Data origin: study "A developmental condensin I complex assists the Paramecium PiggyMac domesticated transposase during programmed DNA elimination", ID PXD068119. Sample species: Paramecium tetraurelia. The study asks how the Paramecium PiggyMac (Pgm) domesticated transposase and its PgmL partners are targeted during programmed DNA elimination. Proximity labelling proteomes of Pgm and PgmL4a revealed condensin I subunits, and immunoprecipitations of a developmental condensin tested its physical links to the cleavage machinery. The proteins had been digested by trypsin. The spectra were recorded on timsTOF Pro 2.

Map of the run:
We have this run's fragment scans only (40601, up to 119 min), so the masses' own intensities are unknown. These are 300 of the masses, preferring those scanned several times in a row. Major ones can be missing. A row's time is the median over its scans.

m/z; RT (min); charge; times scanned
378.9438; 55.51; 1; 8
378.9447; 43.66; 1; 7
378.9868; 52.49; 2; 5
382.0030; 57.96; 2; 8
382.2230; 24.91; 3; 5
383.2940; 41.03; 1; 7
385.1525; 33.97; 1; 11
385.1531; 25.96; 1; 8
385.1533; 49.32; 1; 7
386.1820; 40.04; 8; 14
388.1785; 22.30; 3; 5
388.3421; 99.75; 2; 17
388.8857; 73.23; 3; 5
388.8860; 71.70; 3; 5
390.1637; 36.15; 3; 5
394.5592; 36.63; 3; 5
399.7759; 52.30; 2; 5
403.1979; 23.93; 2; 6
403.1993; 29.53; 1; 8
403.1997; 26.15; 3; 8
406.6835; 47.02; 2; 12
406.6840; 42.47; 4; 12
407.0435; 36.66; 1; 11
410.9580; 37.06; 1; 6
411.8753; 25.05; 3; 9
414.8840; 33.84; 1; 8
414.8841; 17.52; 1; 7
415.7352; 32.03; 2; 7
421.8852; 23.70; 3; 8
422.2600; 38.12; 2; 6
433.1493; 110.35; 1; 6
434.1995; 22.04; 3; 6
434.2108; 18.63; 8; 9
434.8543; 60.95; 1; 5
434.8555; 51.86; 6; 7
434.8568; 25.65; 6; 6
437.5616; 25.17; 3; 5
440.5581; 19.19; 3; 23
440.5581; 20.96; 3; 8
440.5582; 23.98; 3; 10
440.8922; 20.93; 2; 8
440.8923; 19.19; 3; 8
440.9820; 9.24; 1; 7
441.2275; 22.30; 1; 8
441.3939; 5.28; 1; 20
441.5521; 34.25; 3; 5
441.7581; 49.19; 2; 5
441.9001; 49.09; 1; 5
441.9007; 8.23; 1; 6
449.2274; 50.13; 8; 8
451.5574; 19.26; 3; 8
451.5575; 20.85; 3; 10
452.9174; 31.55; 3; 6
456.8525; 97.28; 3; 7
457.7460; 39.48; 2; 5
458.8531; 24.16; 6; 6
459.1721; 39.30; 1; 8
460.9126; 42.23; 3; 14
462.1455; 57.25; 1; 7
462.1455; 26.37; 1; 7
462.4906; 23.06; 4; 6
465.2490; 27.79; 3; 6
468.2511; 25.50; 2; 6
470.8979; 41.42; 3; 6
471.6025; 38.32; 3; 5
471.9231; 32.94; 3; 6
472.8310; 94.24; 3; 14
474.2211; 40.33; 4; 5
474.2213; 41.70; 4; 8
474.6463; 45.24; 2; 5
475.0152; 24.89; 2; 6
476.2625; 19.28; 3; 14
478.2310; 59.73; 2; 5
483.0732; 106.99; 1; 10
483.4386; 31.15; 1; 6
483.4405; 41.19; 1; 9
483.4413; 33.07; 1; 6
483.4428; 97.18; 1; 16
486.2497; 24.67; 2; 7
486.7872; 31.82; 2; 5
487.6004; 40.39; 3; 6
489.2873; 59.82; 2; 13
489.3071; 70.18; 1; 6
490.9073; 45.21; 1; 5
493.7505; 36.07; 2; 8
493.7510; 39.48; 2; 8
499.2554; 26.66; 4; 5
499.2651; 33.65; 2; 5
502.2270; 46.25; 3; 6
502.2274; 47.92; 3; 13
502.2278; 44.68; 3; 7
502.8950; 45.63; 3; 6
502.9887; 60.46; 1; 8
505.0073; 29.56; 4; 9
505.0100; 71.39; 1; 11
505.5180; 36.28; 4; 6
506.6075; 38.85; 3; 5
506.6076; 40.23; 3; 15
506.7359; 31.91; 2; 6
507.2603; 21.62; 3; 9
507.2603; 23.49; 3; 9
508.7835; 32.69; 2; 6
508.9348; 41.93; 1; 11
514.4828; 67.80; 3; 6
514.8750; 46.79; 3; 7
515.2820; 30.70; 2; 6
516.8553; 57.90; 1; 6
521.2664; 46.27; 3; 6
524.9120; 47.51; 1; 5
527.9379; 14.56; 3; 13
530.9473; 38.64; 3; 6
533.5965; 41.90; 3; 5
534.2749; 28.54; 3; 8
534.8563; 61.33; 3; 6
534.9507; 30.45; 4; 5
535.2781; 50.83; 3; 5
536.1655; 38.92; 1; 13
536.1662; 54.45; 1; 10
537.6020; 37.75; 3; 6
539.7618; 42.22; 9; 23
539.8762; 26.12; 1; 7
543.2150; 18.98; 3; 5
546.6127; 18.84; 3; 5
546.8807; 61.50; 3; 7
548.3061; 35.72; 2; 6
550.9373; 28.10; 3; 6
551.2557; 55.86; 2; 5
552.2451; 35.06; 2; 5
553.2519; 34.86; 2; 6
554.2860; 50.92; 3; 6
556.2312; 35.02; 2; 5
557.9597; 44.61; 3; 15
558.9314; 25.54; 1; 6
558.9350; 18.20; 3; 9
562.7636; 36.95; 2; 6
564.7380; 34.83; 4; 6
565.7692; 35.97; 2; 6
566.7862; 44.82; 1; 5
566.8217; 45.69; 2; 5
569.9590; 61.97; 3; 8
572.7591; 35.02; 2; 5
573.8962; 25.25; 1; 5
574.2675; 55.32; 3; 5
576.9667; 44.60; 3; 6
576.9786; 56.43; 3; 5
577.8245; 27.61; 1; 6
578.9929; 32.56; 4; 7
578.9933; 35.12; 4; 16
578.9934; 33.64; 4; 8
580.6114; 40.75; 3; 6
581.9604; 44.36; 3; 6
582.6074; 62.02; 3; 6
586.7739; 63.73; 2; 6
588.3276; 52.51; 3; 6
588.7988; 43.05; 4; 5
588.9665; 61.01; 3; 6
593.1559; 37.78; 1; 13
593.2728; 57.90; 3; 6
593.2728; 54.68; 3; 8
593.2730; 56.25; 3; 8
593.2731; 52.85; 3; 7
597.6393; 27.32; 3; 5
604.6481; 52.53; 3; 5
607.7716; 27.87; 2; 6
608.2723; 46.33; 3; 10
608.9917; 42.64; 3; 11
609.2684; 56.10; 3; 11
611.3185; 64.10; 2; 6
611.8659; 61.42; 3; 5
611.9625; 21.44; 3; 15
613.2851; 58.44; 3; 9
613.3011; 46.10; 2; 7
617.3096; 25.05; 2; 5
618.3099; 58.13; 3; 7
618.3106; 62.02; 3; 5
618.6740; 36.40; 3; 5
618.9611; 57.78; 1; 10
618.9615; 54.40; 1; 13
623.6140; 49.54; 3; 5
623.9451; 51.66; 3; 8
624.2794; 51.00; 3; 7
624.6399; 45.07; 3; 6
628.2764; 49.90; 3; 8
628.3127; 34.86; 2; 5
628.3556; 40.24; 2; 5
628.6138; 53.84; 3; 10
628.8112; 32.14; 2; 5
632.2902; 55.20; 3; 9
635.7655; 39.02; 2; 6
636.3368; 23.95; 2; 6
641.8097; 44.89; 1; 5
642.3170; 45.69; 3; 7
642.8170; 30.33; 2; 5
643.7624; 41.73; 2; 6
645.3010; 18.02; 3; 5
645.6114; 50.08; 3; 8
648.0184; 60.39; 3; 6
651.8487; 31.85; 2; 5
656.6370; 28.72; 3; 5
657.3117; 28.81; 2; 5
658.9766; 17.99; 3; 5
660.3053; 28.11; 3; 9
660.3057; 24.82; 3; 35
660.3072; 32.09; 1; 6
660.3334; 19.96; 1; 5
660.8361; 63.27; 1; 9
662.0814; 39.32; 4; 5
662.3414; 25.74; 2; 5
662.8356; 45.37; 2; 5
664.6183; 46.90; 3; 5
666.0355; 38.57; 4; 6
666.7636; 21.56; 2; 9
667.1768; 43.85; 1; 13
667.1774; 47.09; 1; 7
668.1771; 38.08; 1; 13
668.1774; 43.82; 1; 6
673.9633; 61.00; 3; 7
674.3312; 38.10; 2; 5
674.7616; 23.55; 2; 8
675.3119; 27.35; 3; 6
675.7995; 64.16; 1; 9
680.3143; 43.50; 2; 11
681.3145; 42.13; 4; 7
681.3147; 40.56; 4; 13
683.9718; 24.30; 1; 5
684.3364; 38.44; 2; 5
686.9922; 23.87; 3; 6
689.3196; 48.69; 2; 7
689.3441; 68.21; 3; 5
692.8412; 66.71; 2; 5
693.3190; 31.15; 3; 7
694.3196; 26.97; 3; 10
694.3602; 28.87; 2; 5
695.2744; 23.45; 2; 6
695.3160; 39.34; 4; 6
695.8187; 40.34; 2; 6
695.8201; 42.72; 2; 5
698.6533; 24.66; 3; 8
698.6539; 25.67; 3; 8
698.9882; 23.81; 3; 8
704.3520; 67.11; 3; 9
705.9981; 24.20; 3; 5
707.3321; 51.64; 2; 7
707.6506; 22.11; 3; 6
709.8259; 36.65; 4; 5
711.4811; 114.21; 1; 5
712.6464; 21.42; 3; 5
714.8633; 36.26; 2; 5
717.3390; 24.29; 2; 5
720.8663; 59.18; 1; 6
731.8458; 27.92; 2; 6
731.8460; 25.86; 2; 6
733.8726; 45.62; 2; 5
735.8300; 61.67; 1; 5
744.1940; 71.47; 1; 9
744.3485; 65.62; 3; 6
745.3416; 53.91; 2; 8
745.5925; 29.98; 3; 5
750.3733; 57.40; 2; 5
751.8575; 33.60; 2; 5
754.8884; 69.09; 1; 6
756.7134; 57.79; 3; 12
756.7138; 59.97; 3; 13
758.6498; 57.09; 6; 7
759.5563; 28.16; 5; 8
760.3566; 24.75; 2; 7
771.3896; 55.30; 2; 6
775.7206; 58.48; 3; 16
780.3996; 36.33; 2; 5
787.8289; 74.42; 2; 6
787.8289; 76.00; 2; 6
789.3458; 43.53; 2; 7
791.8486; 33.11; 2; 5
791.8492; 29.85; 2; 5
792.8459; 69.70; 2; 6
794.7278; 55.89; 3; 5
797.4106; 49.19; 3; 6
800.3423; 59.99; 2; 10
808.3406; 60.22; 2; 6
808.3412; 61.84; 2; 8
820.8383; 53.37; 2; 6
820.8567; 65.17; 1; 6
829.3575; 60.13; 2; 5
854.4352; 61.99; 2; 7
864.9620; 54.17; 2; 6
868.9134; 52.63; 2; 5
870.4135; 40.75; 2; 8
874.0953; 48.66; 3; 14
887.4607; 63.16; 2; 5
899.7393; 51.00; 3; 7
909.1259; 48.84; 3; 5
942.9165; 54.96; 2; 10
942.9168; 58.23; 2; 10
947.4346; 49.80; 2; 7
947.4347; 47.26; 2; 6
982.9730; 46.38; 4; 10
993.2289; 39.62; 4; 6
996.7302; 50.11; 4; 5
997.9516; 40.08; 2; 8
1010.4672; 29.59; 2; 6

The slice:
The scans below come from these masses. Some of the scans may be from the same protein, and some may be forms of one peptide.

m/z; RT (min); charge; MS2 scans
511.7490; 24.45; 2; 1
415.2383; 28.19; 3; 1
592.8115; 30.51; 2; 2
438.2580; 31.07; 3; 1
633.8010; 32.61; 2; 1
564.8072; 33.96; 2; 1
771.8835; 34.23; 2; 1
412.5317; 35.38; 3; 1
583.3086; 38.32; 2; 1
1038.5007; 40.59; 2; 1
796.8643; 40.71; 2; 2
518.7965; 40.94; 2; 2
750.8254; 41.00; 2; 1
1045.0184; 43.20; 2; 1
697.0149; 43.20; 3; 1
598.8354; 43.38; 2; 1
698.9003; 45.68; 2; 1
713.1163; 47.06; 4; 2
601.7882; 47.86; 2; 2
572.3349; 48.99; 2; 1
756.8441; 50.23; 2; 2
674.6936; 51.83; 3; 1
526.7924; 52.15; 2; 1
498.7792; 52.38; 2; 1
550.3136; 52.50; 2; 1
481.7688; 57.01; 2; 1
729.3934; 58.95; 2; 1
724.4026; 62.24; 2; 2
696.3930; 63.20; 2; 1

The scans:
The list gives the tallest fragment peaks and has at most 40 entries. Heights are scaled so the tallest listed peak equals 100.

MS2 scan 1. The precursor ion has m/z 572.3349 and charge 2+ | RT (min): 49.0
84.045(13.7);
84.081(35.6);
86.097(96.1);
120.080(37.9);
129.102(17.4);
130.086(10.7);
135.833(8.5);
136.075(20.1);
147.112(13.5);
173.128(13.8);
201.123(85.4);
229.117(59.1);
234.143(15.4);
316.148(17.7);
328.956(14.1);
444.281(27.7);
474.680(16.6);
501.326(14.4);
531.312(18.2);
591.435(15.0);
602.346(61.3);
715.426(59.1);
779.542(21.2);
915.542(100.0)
Best candidate: VESLLASPISK, very strong, 99%
Fragment matches:
84.045 immonium E-H2O
84.081 immonium K-NH3
86.097 immonium L/I
129.102 y1-H2O
130.086 y1-NH3
147.112 y1
201.123 a2
229.117 b2
234.143 y2
316.148 b3
444.281 y4
531.312 y5
602.346 y6
715.426 y7
915.542 y9

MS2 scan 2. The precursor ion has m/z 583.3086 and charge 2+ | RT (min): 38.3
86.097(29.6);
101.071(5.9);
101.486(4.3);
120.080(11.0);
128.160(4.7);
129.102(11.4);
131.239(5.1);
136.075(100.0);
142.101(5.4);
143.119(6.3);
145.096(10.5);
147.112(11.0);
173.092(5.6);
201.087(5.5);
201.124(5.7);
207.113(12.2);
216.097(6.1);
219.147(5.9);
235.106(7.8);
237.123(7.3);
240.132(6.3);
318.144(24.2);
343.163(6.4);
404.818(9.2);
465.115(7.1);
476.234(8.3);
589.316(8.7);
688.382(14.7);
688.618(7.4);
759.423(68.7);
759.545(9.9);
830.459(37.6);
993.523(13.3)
Best candidate: ATYAAVIEAEK, very strong, 99%
Fragment matches:
86.097 immonium L/I
129.102 y1-H2O
136.075 immonium Y
145.096 a2
147.112 y1
173.092 b2
201.087 EA internal
207.113 YA-CO internal
235.106 YA internal
318.144 b3-H2O
476.234 y4
589.316 y5
688.382 y6
759.423 y7
830.459 y8
993.523 y9

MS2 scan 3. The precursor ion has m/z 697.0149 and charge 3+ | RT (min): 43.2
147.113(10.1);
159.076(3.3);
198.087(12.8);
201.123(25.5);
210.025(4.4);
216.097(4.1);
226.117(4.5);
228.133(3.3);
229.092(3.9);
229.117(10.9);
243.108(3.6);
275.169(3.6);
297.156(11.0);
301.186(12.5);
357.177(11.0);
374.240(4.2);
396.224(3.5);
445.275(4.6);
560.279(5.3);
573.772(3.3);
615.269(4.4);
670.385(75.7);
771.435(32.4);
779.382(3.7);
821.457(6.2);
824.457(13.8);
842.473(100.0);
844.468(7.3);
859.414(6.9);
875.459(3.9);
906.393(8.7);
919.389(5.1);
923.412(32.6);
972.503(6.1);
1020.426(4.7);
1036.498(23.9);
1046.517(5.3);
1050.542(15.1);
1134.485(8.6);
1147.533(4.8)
Best candidate: ASGLGDNYQNNIATPQAVQK, very strong, 99%
Fragment matches:
147.113 y1
159.076 b2
198.087 b3-H2O
216.097 b3
226.117 PQ internal
228.133 NI internal
229.092 NN internal
243.108 QN internal
275.169 y2
297.156 PQA internal
374.240 y3
396.224 PQAV internal
445.275 y4
615.269 b7
670.385 y6
771.435 y7
824.457 y8-H2O
842.473 y8
906.393 b9
1020.426 b10
1134.485 b11

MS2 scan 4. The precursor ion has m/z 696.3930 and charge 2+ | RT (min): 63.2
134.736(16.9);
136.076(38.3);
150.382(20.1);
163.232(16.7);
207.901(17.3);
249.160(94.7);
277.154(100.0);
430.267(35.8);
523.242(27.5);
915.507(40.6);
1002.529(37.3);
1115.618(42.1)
Best candidate: LYLSGVDITPSVK, strong, 90%
Fragment matches:
136.076 immonium Y
249.160 a2
277.154 b2
430.267 y4
915.507 y9
1002.529 y10
1115.618 y11

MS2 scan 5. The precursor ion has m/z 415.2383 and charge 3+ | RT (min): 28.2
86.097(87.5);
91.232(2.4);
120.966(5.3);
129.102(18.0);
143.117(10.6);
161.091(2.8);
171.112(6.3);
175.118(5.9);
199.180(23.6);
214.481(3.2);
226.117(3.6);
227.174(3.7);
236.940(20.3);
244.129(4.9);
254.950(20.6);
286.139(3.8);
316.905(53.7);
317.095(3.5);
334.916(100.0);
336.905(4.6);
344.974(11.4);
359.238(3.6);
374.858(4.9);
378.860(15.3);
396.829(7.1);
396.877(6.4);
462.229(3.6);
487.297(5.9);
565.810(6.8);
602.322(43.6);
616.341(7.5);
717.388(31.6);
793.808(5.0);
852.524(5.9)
Best candidate: LGLDKTEQIAR, very strong, 99%
Fragment matches:
86.097 immonium L/I
143.117 a2
171.112 b2
175.118 y1
286.139 GLD internal
359.238 y3
487.297 y4
565.810 y10++
616.341 y5
717.388 y6

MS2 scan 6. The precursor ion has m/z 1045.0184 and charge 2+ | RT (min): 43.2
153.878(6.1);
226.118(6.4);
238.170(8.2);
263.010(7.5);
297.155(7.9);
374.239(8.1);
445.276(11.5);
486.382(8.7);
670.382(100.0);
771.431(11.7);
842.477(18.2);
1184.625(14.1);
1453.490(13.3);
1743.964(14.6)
Same neutral mass as scan 3, at another charge and at about the same time. The peaks in common include that scan's y3, y4, y6, y7 and y8.
Best candidate: ASGLGDNYQNNIATPQAVQK, strong, 90%
Fragment matches:
226.118 PQ internal
297.155 PQA internal
374.239 y3
445.276 y4
670.382 y6
771.431 y7
842.477 y8

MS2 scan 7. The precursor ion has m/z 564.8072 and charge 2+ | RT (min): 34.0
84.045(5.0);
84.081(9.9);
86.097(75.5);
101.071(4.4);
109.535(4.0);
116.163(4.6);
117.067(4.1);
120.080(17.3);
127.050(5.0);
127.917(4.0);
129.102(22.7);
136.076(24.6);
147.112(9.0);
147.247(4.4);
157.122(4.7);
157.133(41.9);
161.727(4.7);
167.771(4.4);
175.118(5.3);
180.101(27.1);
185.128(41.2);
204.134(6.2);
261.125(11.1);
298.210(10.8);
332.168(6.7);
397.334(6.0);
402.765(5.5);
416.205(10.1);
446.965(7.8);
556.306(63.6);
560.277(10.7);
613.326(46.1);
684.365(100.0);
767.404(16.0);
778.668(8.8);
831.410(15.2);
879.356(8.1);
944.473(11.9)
Best candidate: ALLM(+15.99)AGPPGTGK, very strong, 99%
Fragment matches:
84.081 immonium K-NH3
86.097 immonium L/I
129.102 y1-H2O
147.112 y1
157.133 a2
185.128 b2
204.134 y2
261.125 LM(+15.99) internal
298.210 b3
416.205 y9++
556.306 y6
613.326 y7
684.365 y8
767.404 b8
831.410 y9
944.473 y10

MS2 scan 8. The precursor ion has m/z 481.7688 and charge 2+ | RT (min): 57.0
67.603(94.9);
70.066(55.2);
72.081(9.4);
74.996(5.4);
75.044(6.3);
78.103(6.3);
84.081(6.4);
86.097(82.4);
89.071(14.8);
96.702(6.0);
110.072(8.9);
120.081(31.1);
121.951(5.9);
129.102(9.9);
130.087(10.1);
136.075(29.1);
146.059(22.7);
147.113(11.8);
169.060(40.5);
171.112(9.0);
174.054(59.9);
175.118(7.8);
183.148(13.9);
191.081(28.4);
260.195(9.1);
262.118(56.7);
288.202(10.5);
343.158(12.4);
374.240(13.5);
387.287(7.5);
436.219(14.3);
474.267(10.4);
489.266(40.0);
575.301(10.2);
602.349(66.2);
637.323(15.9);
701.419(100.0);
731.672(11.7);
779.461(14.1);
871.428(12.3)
Best candidate: NFVIDNIK, very strong, 99%
Fragment matches:
72.081 immonium V
84.081 immonium K-NH3
86.097 immonium L/I
120.081 immonium F
129.102 y1-H2O
130.087 y1-NH3
147.113 y1
260.195 y2
262.118 b2
343.158 IDN internal
374.240 y3
474.267 b4
489.266 y4
602.349 y5
701.419 y6

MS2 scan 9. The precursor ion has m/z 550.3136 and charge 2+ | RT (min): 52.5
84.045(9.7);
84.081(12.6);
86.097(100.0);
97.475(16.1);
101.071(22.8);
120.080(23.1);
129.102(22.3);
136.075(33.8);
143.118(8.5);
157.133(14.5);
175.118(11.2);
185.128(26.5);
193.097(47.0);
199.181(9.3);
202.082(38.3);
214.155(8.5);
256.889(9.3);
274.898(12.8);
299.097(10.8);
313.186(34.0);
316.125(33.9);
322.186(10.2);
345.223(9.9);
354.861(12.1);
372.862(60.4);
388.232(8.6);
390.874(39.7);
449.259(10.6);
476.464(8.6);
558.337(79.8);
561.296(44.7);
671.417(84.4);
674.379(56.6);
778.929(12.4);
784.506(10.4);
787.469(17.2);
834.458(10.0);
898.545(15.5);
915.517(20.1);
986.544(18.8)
Best candidate: SNNLLGLVNR, very strong, 99%
Fragment matches:
86.097 immonium L/I
175.118 y1
202.082 b2
299.097 b3-NH3
316.125 b3
388.232 y3
558.337 y5
671.417 y6
784.506 y7
898.545 y8

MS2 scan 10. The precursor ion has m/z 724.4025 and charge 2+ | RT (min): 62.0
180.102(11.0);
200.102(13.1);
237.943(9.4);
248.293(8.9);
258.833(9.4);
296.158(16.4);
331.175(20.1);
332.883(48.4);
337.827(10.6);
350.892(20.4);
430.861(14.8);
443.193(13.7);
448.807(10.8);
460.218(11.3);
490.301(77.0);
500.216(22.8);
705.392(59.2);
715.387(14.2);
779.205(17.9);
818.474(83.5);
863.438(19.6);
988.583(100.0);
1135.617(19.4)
Best candidate: QALM(+15.99)GIISQPFVK, very strong, 99%
Fragment matches:
200.102 b2
296.158 b3-NH3
443.193 b4-NH3
460.218 b4
490.301 y4
500.216 b5-NH3
705.392 y6
818.474 y7
988.583 y9
1135.617 y10

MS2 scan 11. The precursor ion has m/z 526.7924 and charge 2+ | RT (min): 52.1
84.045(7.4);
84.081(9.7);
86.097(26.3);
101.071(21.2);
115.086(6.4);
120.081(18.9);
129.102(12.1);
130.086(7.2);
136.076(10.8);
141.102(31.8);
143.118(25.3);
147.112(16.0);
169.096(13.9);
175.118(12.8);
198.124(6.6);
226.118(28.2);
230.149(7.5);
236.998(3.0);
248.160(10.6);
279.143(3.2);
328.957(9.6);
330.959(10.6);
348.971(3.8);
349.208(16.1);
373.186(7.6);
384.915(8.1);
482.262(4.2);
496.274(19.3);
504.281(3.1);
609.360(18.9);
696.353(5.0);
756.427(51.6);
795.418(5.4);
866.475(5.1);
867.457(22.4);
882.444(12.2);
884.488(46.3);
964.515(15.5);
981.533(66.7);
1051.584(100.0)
Best candidate: APQFLFTTK, very strong, 99%
Fragment matches:
84.045 immonium Q-NH3
84.081 immonium K-NH3
86.097 immonium L/I
101.071 immonium Q
120.081 immonium F
129.102 y1-H2O
130.086 y1-NH3
141.102 a2
147.112 y1
169.096 b2
198.124 PQ-CO internal
226.118 PQ internal
230.149 y2-H2O
248.160 y2
279.143 b3-H2O
349.208 y3
373.186 PQF internal
482.262 y8-H2O++
496.274 y4
609.360 y5
756.427 y6
866.475 y7-H2O
867.457 y7-NH3
884.488 y7
964.515 y8-NH3
981.533 y8

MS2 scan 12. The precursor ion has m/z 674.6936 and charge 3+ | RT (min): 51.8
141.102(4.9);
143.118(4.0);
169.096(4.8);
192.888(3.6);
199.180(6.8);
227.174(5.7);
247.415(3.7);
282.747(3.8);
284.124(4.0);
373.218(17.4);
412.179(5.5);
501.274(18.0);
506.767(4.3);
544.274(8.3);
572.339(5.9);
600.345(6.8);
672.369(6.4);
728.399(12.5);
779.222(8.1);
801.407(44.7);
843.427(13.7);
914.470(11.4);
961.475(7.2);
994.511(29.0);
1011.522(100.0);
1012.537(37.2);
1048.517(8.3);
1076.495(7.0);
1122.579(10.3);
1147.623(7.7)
Best candidate: KEPGFLEPLPADQVQPTR, very strong, 99%
Fragment matches:
169.096 b3-H2O++
284.124 EPG internal
373.218 y3
412.179 PADQ internal
501.274 y4
544.274 PGFLE internal
600.345 y5
672.369 b6
728.399 y6
801.407 b7
843.427 y7
914.470 y8
994.511 b9-NH3
1011.522 y9

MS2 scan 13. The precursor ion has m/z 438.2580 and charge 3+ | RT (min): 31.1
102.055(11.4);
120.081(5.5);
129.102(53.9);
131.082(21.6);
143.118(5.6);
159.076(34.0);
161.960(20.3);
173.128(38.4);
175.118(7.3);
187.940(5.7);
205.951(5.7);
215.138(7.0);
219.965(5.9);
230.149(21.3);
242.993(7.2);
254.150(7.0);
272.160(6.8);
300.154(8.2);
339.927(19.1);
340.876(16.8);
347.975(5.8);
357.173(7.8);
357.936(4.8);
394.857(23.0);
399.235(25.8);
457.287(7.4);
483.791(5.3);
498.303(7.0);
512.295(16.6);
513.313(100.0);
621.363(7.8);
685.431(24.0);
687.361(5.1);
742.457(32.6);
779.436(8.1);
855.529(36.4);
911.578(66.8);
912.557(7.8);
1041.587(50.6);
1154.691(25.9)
Best candidate: unassigned

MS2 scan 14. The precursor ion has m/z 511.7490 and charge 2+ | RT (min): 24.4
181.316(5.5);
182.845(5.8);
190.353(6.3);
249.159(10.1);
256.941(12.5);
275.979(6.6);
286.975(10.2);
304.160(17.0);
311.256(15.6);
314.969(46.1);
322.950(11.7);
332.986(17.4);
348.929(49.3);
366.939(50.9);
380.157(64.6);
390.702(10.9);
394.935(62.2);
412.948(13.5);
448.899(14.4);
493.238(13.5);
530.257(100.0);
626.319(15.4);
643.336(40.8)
Best candidate: (+42.01)-AEHIPEER, very strong, 99%
Fragment matches:
304.160 y2
380.157 b3
390.702 y6++
493.238 b4
530.257 y4
626.319 y5-NH3
643.336 y5

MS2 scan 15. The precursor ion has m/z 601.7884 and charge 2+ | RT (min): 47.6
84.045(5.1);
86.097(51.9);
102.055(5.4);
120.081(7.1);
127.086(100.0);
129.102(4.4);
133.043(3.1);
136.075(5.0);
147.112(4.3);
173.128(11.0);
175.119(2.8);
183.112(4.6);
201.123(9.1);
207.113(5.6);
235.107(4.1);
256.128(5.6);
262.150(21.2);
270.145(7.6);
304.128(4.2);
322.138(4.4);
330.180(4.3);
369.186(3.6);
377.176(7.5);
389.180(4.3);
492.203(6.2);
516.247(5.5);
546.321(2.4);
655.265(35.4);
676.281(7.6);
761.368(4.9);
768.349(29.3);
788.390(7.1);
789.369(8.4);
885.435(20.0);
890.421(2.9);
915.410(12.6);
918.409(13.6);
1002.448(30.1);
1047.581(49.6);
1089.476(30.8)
Best candidate: ISSFLYDDSR, very strong, 99%
Fragment matches:
86.097 immonium L/I
120.081 immonium F
136.075 immonium Y
173.128 a2
175.119 y1
183.112 b2-H2O
201.123 b2
207.113 SF-CO internal
235.107 SF internal
262.150 y2
270.145 b3-H2O
304.128 SSF-H2O internal
322.138 SSF internal
377.176 y3
492.203 y4
655.265 y5
768.349 y6
915.410 y7
1002.448 y8
1089.476 y9

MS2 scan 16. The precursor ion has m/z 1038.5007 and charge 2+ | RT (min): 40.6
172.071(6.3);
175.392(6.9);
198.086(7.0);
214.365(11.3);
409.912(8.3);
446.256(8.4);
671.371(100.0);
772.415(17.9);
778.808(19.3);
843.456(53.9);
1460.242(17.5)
Best candidate: ASGLGDNYQNNVATPQAVEK, weak, 60%
Fragment matches:
198.086 b3-H2O
446.256 y4
671.371 y6
772.415 y7
843.456 y8

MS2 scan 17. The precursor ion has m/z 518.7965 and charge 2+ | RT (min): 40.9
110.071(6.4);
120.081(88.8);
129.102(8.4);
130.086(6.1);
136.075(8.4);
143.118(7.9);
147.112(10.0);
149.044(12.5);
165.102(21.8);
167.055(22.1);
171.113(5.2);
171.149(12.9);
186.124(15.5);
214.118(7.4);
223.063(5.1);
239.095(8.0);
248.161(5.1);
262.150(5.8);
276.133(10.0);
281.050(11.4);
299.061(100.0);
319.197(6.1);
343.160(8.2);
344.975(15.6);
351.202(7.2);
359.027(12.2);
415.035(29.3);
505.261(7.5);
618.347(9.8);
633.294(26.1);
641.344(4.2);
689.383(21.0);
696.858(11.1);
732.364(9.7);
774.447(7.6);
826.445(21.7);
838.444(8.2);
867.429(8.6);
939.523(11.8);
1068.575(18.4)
Best candidate: VVM(+15.99)QIVFGK, strong, 90%
Fragment matches:
120.081 immonium F
129.102 y1-H2O
130.086 y1-NH3
147.112 y1
171.149 a2
186.124 y2-H2O
351.202 y3
774.447 y7-CH4SO
838.444 y7
Likely also present: FQNVELHALGEATK, 3+, precursor 519.61. Ions: y2 248.161, b2 276.133, y3 319.197, y5 505.261, y6 618.347, y7 689.383, y8 826.445, y9 939.523, y10 1068.575

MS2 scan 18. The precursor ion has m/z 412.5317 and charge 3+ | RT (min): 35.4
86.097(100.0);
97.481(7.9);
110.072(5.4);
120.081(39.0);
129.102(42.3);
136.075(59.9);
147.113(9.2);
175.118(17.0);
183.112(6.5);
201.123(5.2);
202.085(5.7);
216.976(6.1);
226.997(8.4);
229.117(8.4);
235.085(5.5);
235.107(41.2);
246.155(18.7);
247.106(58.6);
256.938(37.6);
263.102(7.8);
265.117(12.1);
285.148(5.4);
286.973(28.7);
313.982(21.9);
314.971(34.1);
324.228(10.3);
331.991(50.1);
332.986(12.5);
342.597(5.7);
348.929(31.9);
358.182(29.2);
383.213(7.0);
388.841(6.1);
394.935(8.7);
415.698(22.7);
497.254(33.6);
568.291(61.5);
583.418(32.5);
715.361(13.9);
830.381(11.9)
Best candidate: EYLDFANHAR, very strong, 99%
Fragment matches:
86.097 immonium L/I
110.072 immonium H
120.081 immonium F
136.075 immonium Y
175.118 y1
201.123 LD-CO internal
229.117 LD internal
235.107 DF-CO internal
246.155 y2
263.102 DF internal
265.117 a2
358.182 y6++
383.213 y3
415.698 y7++
497.254 y4
568.291 y5
715.361 y6
830.381 y7

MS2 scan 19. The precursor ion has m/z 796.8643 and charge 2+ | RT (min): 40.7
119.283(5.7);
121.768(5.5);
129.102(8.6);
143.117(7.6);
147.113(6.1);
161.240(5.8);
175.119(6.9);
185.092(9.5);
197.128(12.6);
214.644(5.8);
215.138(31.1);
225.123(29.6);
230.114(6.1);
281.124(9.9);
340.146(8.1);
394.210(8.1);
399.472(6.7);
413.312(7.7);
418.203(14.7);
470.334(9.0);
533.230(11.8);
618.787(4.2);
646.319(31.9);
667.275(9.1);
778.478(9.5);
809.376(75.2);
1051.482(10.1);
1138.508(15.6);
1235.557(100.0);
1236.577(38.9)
Best candidate: ELDPSNQYLDNER, very strong, 99%
Fragment matches:
175.119 y1
185.092 PS internal
215.138 a2
225.123 b2-H2O
340.146 b3-H2O
418.203 y3
533.230 y4
646.319 y5
667.275 y11-NH3++
809.376 y6
1051.482 y8
1138.508 y9
1235.557 y10

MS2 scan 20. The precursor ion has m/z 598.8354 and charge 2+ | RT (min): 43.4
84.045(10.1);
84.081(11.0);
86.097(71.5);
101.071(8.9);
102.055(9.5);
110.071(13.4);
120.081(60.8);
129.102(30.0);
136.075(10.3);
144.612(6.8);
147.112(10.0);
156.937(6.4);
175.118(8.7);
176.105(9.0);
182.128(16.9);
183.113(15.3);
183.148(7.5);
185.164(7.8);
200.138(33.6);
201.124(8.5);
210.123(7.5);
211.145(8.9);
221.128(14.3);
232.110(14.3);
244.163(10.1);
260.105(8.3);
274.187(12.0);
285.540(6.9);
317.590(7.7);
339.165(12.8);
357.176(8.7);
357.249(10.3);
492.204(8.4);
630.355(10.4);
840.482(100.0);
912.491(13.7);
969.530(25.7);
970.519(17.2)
Best candidate: QVEPLINEVR, very strong, 99%
Fragment matches:
84.045 immonium E-H2O
86.097 immonium L/I
101.071 a1
102.055 immonium E
175.118 y1
183.148 PL-CO internal
200.138 a2
210.123 b2-H2O
211.145 PL internal
274.187 y2
339.165 b3-H2O
357.176 b3
630.355 y5
840.482 y7
969.530 y8

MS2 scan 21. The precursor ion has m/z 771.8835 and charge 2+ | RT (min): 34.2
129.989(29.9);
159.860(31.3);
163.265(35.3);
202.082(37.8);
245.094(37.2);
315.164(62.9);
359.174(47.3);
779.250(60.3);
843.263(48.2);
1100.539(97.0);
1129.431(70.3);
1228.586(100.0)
Best candidate: NSLQNLDNNQLNR, strong, 90%
Fragment matches:
202.082 b2
315.164 b3
1100.539 y9
1228.586 y10

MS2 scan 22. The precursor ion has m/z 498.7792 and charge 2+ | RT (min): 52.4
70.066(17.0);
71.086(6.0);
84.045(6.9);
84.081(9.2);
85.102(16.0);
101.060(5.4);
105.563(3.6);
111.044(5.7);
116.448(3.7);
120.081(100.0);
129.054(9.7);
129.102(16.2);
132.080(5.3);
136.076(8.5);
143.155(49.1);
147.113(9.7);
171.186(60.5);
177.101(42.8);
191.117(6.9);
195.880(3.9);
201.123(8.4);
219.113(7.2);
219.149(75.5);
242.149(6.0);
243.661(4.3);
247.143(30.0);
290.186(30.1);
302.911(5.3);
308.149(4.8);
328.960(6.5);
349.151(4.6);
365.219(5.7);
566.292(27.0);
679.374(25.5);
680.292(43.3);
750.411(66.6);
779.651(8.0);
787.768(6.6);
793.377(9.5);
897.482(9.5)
Best candidate: VFAISNFAK, very strong, 99%
Fragment matches:
84.081 immonium K-NH3
120.081 immonium F
129.102 y1-H2O
147.113 y1
191.117 FA-CO internal
201.123 y2-NH3
219.113 FA internal
219.149 a2
247.143 b2
290.186 a3
349.151 SNF internal
365.219 y3
566.292 y5
679.374 y6
750.411 y7
897.482 y8

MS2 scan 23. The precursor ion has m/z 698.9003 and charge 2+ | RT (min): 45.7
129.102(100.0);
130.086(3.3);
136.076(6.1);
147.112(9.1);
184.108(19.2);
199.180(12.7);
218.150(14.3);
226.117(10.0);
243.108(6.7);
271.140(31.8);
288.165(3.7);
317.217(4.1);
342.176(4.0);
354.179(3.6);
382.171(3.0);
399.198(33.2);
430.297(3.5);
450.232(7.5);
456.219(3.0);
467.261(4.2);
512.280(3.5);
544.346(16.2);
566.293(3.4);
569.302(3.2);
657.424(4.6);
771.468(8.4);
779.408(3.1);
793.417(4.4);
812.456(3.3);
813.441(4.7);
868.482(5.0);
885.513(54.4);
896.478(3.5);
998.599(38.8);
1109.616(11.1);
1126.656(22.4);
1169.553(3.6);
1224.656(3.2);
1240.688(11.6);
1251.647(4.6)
Best candidate: (+57.02)-VNQINNINLVAK, moderate, 75%
Fragment matches:
129.102 a1
130.086 y1-NH3
147.112 y1
218.150 y2
243.108 NQ internal
271.140 b2
317.217 y3
342.176 INN internal
382.171 b3-NH3
399.198 b3
430.297 y4
456.219 NNIN internal
512.280 b4
544.346 y5
657.424 y6
771.468 y7
868.482 y8-NH3
885.513 y8
998.599 y9
1109.616 y10-NH3
1126.656 y10
1240.688 y11

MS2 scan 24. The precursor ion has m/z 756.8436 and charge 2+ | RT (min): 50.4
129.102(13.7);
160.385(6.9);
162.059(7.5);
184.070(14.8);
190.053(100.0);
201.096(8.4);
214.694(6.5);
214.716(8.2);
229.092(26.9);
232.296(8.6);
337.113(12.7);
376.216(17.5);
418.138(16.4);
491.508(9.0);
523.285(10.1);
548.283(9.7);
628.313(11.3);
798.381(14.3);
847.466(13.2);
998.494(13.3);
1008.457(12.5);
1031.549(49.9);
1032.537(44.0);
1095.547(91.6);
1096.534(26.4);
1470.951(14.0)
Best candidate: (+42.01)-M(+15.99)NNPSIM(+15.99)QFTQK, very strong, 99%
Fragment matches:
129.102 y1-H2O
162.059 a1
190.053 b1
201.096 NN-CO internal
229.092 NN internal
376.216 y3
418.138 b3
523.285 y4
548.283 y9++
798.381 y6
847.466 y7-CH4SO
998.494 y8
1031.549 y9-CH4SO
1095.547 y9

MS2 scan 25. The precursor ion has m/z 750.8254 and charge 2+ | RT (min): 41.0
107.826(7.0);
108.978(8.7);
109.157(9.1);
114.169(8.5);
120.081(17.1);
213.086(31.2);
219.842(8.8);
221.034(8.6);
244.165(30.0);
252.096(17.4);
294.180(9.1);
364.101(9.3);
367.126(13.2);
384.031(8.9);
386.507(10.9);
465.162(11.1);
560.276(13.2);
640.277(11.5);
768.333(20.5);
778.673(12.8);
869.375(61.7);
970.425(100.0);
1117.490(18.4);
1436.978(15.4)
Best candidate: NGPDFTTQC(+57.02)GEFK, very strong, 99%
Fragment matches:
120.081 immonium F
213.086 PD internal
252.096 b3-NH3
294.180 y2
367.126 b4-NH3
640.277 y5
768.333 y6
869.375 y7
970.425 y8
1117.490 y9

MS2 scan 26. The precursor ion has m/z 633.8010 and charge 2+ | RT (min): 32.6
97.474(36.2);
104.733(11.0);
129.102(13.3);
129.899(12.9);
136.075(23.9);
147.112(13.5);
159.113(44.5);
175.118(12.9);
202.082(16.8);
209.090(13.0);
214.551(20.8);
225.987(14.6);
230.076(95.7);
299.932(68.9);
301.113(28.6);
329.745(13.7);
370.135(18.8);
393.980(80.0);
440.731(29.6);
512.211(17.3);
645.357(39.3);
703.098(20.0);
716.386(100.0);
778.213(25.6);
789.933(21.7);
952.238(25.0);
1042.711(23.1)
Best candidate: NDASYAGVNDLK, strong, 90%
Fragment matches:
129.102 y1-H2O
136.075 immonium Y
147.112 y1
202.082 a2
230.076 b2
301.113 b3
370.135 b4-H2O
645.357 y6
716.386 y7

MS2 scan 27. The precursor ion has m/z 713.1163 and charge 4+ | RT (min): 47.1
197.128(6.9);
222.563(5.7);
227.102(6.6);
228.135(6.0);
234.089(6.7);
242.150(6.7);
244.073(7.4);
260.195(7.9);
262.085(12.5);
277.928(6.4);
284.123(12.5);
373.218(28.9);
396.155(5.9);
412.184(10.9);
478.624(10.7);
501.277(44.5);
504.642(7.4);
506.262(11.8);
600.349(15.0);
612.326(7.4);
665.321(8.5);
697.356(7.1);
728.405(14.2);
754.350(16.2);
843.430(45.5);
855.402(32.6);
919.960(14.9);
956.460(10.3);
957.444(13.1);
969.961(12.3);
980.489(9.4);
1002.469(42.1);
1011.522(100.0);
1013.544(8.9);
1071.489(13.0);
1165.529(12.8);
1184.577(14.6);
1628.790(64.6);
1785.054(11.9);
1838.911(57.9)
Against scan 12, this peptide measures about 827.38 Da heavier. Recurring here: scan 12's y3, y4, y5, y6, y7 and y9. Moved by the same mass: that scan's b7 to 1628.790 (b14 here).
Best candidate: TPTEQDRKEPGFLEPLPADQVQPTR, strong, 90%
Fragment matches:
227.102 EP internal
228.135 QV internal
284.123 EPG internal
373.218 y3
412.184 PADQ internal
501.277 y4
506.262 y9++
600.349 y5
728.405 y6
843.430 y7
919.960 b16++
1011.522 y9
1628.790 b14
1838.911 b16
Likely also present: C(+57.02)TYFTGC(+57.02)TAFAK, 2+, precursor 713.81. Ions: b2 262.085, y7 754.350, y8 855.402, y9 1002.469, y10 1165.529

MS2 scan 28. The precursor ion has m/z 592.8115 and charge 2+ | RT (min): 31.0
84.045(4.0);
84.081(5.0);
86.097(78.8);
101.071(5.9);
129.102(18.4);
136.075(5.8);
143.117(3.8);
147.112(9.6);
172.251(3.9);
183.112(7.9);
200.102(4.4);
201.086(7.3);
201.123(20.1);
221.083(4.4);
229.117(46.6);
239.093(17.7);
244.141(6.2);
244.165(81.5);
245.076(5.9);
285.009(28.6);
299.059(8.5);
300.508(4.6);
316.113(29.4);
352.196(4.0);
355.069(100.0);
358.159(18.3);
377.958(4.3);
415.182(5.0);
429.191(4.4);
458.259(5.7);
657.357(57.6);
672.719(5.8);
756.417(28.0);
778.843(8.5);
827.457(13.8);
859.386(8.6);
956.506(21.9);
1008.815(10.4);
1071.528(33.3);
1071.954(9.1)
Best candidate: IDEAVAQVDPK, very strong, 99%
Fragment matches:
84.045 immonium E-H2O
84.081 immonium K-NH3
86.097 immonium L/I
101.071 immonium Q
129.102 y1-H2O
147.112 y1
200.102 AQ internal
201.086 EA internal
201.123 a2
229.117 b2
244.165 y2
245.076 DE internal
316.113 DEA internal
358.159 b3
415.182 DEAV internal
429.191 b4
458.259 y4
657.357 y6
756.417 y7
827.457 y8
956.506 y9
1071.528 y10

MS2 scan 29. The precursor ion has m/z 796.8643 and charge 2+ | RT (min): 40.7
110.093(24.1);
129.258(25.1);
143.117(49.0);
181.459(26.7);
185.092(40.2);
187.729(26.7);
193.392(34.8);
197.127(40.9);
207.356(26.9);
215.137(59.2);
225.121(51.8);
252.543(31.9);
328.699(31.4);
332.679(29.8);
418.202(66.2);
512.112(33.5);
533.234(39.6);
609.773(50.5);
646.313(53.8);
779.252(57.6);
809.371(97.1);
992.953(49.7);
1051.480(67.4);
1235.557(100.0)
The same precursor as scan 19 and at about the same time. Recurring here: scan 19's y3, y4, y5, y6, y8 and y10.
Best candidate: ELDPSNQYLDNER, very strong, 99%
Fragment matches:
185.092 PS internal
215.137 a2
225.121 b2-H2O
418.202 y3
533.234 y4
609.773 y10-NH3++
646.313 y5
809.371 y6
1051.480 y8
1235.557 y10

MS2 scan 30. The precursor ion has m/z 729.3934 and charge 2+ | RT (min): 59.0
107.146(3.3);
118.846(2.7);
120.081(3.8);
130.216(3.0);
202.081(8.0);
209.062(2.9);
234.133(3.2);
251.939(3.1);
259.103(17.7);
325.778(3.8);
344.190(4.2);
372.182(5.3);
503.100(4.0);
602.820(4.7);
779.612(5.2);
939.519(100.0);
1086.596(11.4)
Best candidate: NSGLFPAVAPTVER, strong, 90%
Fragment matches:
120.081 immonium F
202.081 b2
259.103 b3
344.190 a4
372.182 b4
939.519 y9
1086.596 y10

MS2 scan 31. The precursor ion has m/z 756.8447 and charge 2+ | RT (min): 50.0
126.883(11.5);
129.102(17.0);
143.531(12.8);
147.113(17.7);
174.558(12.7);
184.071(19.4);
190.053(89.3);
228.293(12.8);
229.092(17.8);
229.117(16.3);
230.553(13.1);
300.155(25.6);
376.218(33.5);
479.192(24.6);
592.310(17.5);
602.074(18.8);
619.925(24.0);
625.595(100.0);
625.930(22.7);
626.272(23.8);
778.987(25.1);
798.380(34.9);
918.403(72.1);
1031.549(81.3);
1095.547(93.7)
The same precursor as scan 24 and at about the same time. Recurring here: scan 24's b1, y3, y6 and y9.
Best candidate: (+42.01)-M(+15.99)NNPSIM(+15.99)QFTQK, strong, 90%
Fragment matches:
129.102 y1-H2O
147.113 y1
190.053 b1
376.218 y3
798.380 y6
1031.549 y9-CH4SO
1095.547 y9

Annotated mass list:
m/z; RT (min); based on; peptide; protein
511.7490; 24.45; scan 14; (+42.01)-AEHIPEER; THIF-type NAD/FAD binding fold domain-containing protein (A0DI54)
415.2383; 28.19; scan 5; LGLDKTEQIAR; Cytochrome c domain-containing protein (A0C994)
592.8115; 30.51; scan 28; IDEAVAQVDPK; Cytochrome c domain-containing protein (A0C994)
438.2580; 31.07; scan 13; not assigned; -
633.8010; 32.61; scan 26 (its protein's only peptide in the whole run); NDASYAGVNDLK; Inorganic pyrophosphatase (A0DJK8) (rests on one peptide)
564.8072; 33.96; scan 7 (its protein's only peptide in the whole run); ALLM(+15.99)AGPPGTGK; RuvB-like helicase (A0DY58) (rests on one peptide)
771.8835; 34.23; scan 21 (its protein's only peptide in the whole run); NSLQNLDNNQLNR; Trichocyst matrix protein (A0CN68) (rests on one peptide)
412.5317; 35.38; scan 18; EYLDFANHAR; Cytochrome c domain-containing protein (A0C994)
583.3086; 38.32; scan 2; ATYAAVIEAEK; Cytochrome c domain-containing protein (A0C994)
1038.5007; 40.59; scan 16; ASGLGDNYQNNVATPQAVEK (uncertain); a variant or close relative of RCC1-like domain-containing protein (A0BCI6), if the peptide is right
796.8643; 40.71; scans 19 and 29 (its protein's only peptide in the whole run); ELDPSNQYLDNER; PHD-type domain-containing protein (A0D3V4) (rests on one peptide)
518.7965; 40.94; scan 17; VVM(+15.99)QIVFGK; THIF-type NAD/FAD binding fold domain-containing protein (A0DI54)
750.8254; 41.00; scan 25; NGPDFTTQC(+57.02)GEFK; PTMB.343
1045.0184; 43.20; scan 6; ASGLGDNYQNNIATPQAVQK; RCC1-like domain-containing protein (A0BCI6)
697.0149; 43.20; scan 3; ASGLGDNYQNNIATPQAVQK; RCC1-like domain-containing protein (A0BCI6)
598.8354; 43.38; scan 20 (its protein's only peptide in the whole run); QVEPLINEVR; Uncharacterized protein (A0CFC5) (rests on one peptide)
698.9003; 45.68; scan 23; (+57.02)-VNQINNINLVAK (uncertain); Ribosomal eL28/Mak16 domain-containing protein (A0DHZ4), if the peptide is right
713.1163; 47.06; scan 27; TPTEQDRKEPGFLEPLPADQVQPTR; DNA/RNA-binding protein Alba-like domain-containing protein (A0BY05)
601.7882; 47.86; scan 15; ISSFLYDDSR; Histone H4 (A0BIZ4)
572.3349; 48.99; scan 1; VESLLASPISK; RNA helicase (A0E144)
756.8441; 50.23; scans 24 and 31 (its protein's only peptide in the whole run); (+42.01)-M(+15.99)NNPSIM(+15.99)QFTQK; AP180 N-terminal homology (ANTH) domain-containing protein (A0EI94) (rests on one peptide)
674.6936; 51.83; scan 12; KEPGFLEPLPADQVQPTR; DNA/RNA-binding protein Alba-like domain-containing protein (A0BY05)
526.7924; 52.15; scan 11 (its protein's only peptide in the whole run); APQFLFTTK; UBC core domain-containing protein (A0D4V6) (rests on one peptide)
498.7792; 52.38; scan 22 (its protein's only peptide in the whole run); VFAISNFAK; Chromosome undetermined scaffold_1, whole genome shotgun sequence (Q6BGK9) (rests on one peptide)
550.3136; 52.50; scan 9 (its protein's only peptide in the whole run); SNNLLGLVNR; non-specific serine/threonine protein kinase (A0BEK6) (rests on one peptide)
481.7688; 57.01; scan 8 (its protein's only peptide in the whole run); NFVIDNIK; Calponin-homology (CH) domain-containing protein (A0BWL8) (rests on one peptide)
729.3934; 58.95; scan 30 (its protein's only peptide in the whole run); NSGLFPAVAPTVER; Uncharacterized protein (A0DI90) (rests on one peptide)
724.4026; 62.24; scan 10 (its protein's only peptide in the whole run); QALM(+15.99)GIISQPFVK; 3'(2'),5'-bisphosphate nucleotidase 1 (A0C3J3) (rests on one peptide)
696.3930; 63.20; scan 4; LYLSGVDITPSVK; Vacuolar protein sorting 26 (A0CSM7)

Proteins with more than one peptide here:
- Scans 2, 5, 18 and 28: 4 peptides of Cytochrome c domain-containing protein (GSPATT00006667001, A0C994). These scans cover residues 268-278, 297-306, 358-368 and 562-572 of its 663 residues.
- Scans 12 and 27: 2 peptides of DNA/RNA-binding protein Alba-like domain-containing protein (GSPATT00033275001, A0BY05). These scans cover residues 123-147 of its 321 residues.
- Scans 14 and 17: 2 peptides of THIF-type NAD/FAD binding fold domain-containing protein (GSPATT00017092001, A0DI54). These scans cover residues 2-9 and 176-184 of its 355 residues.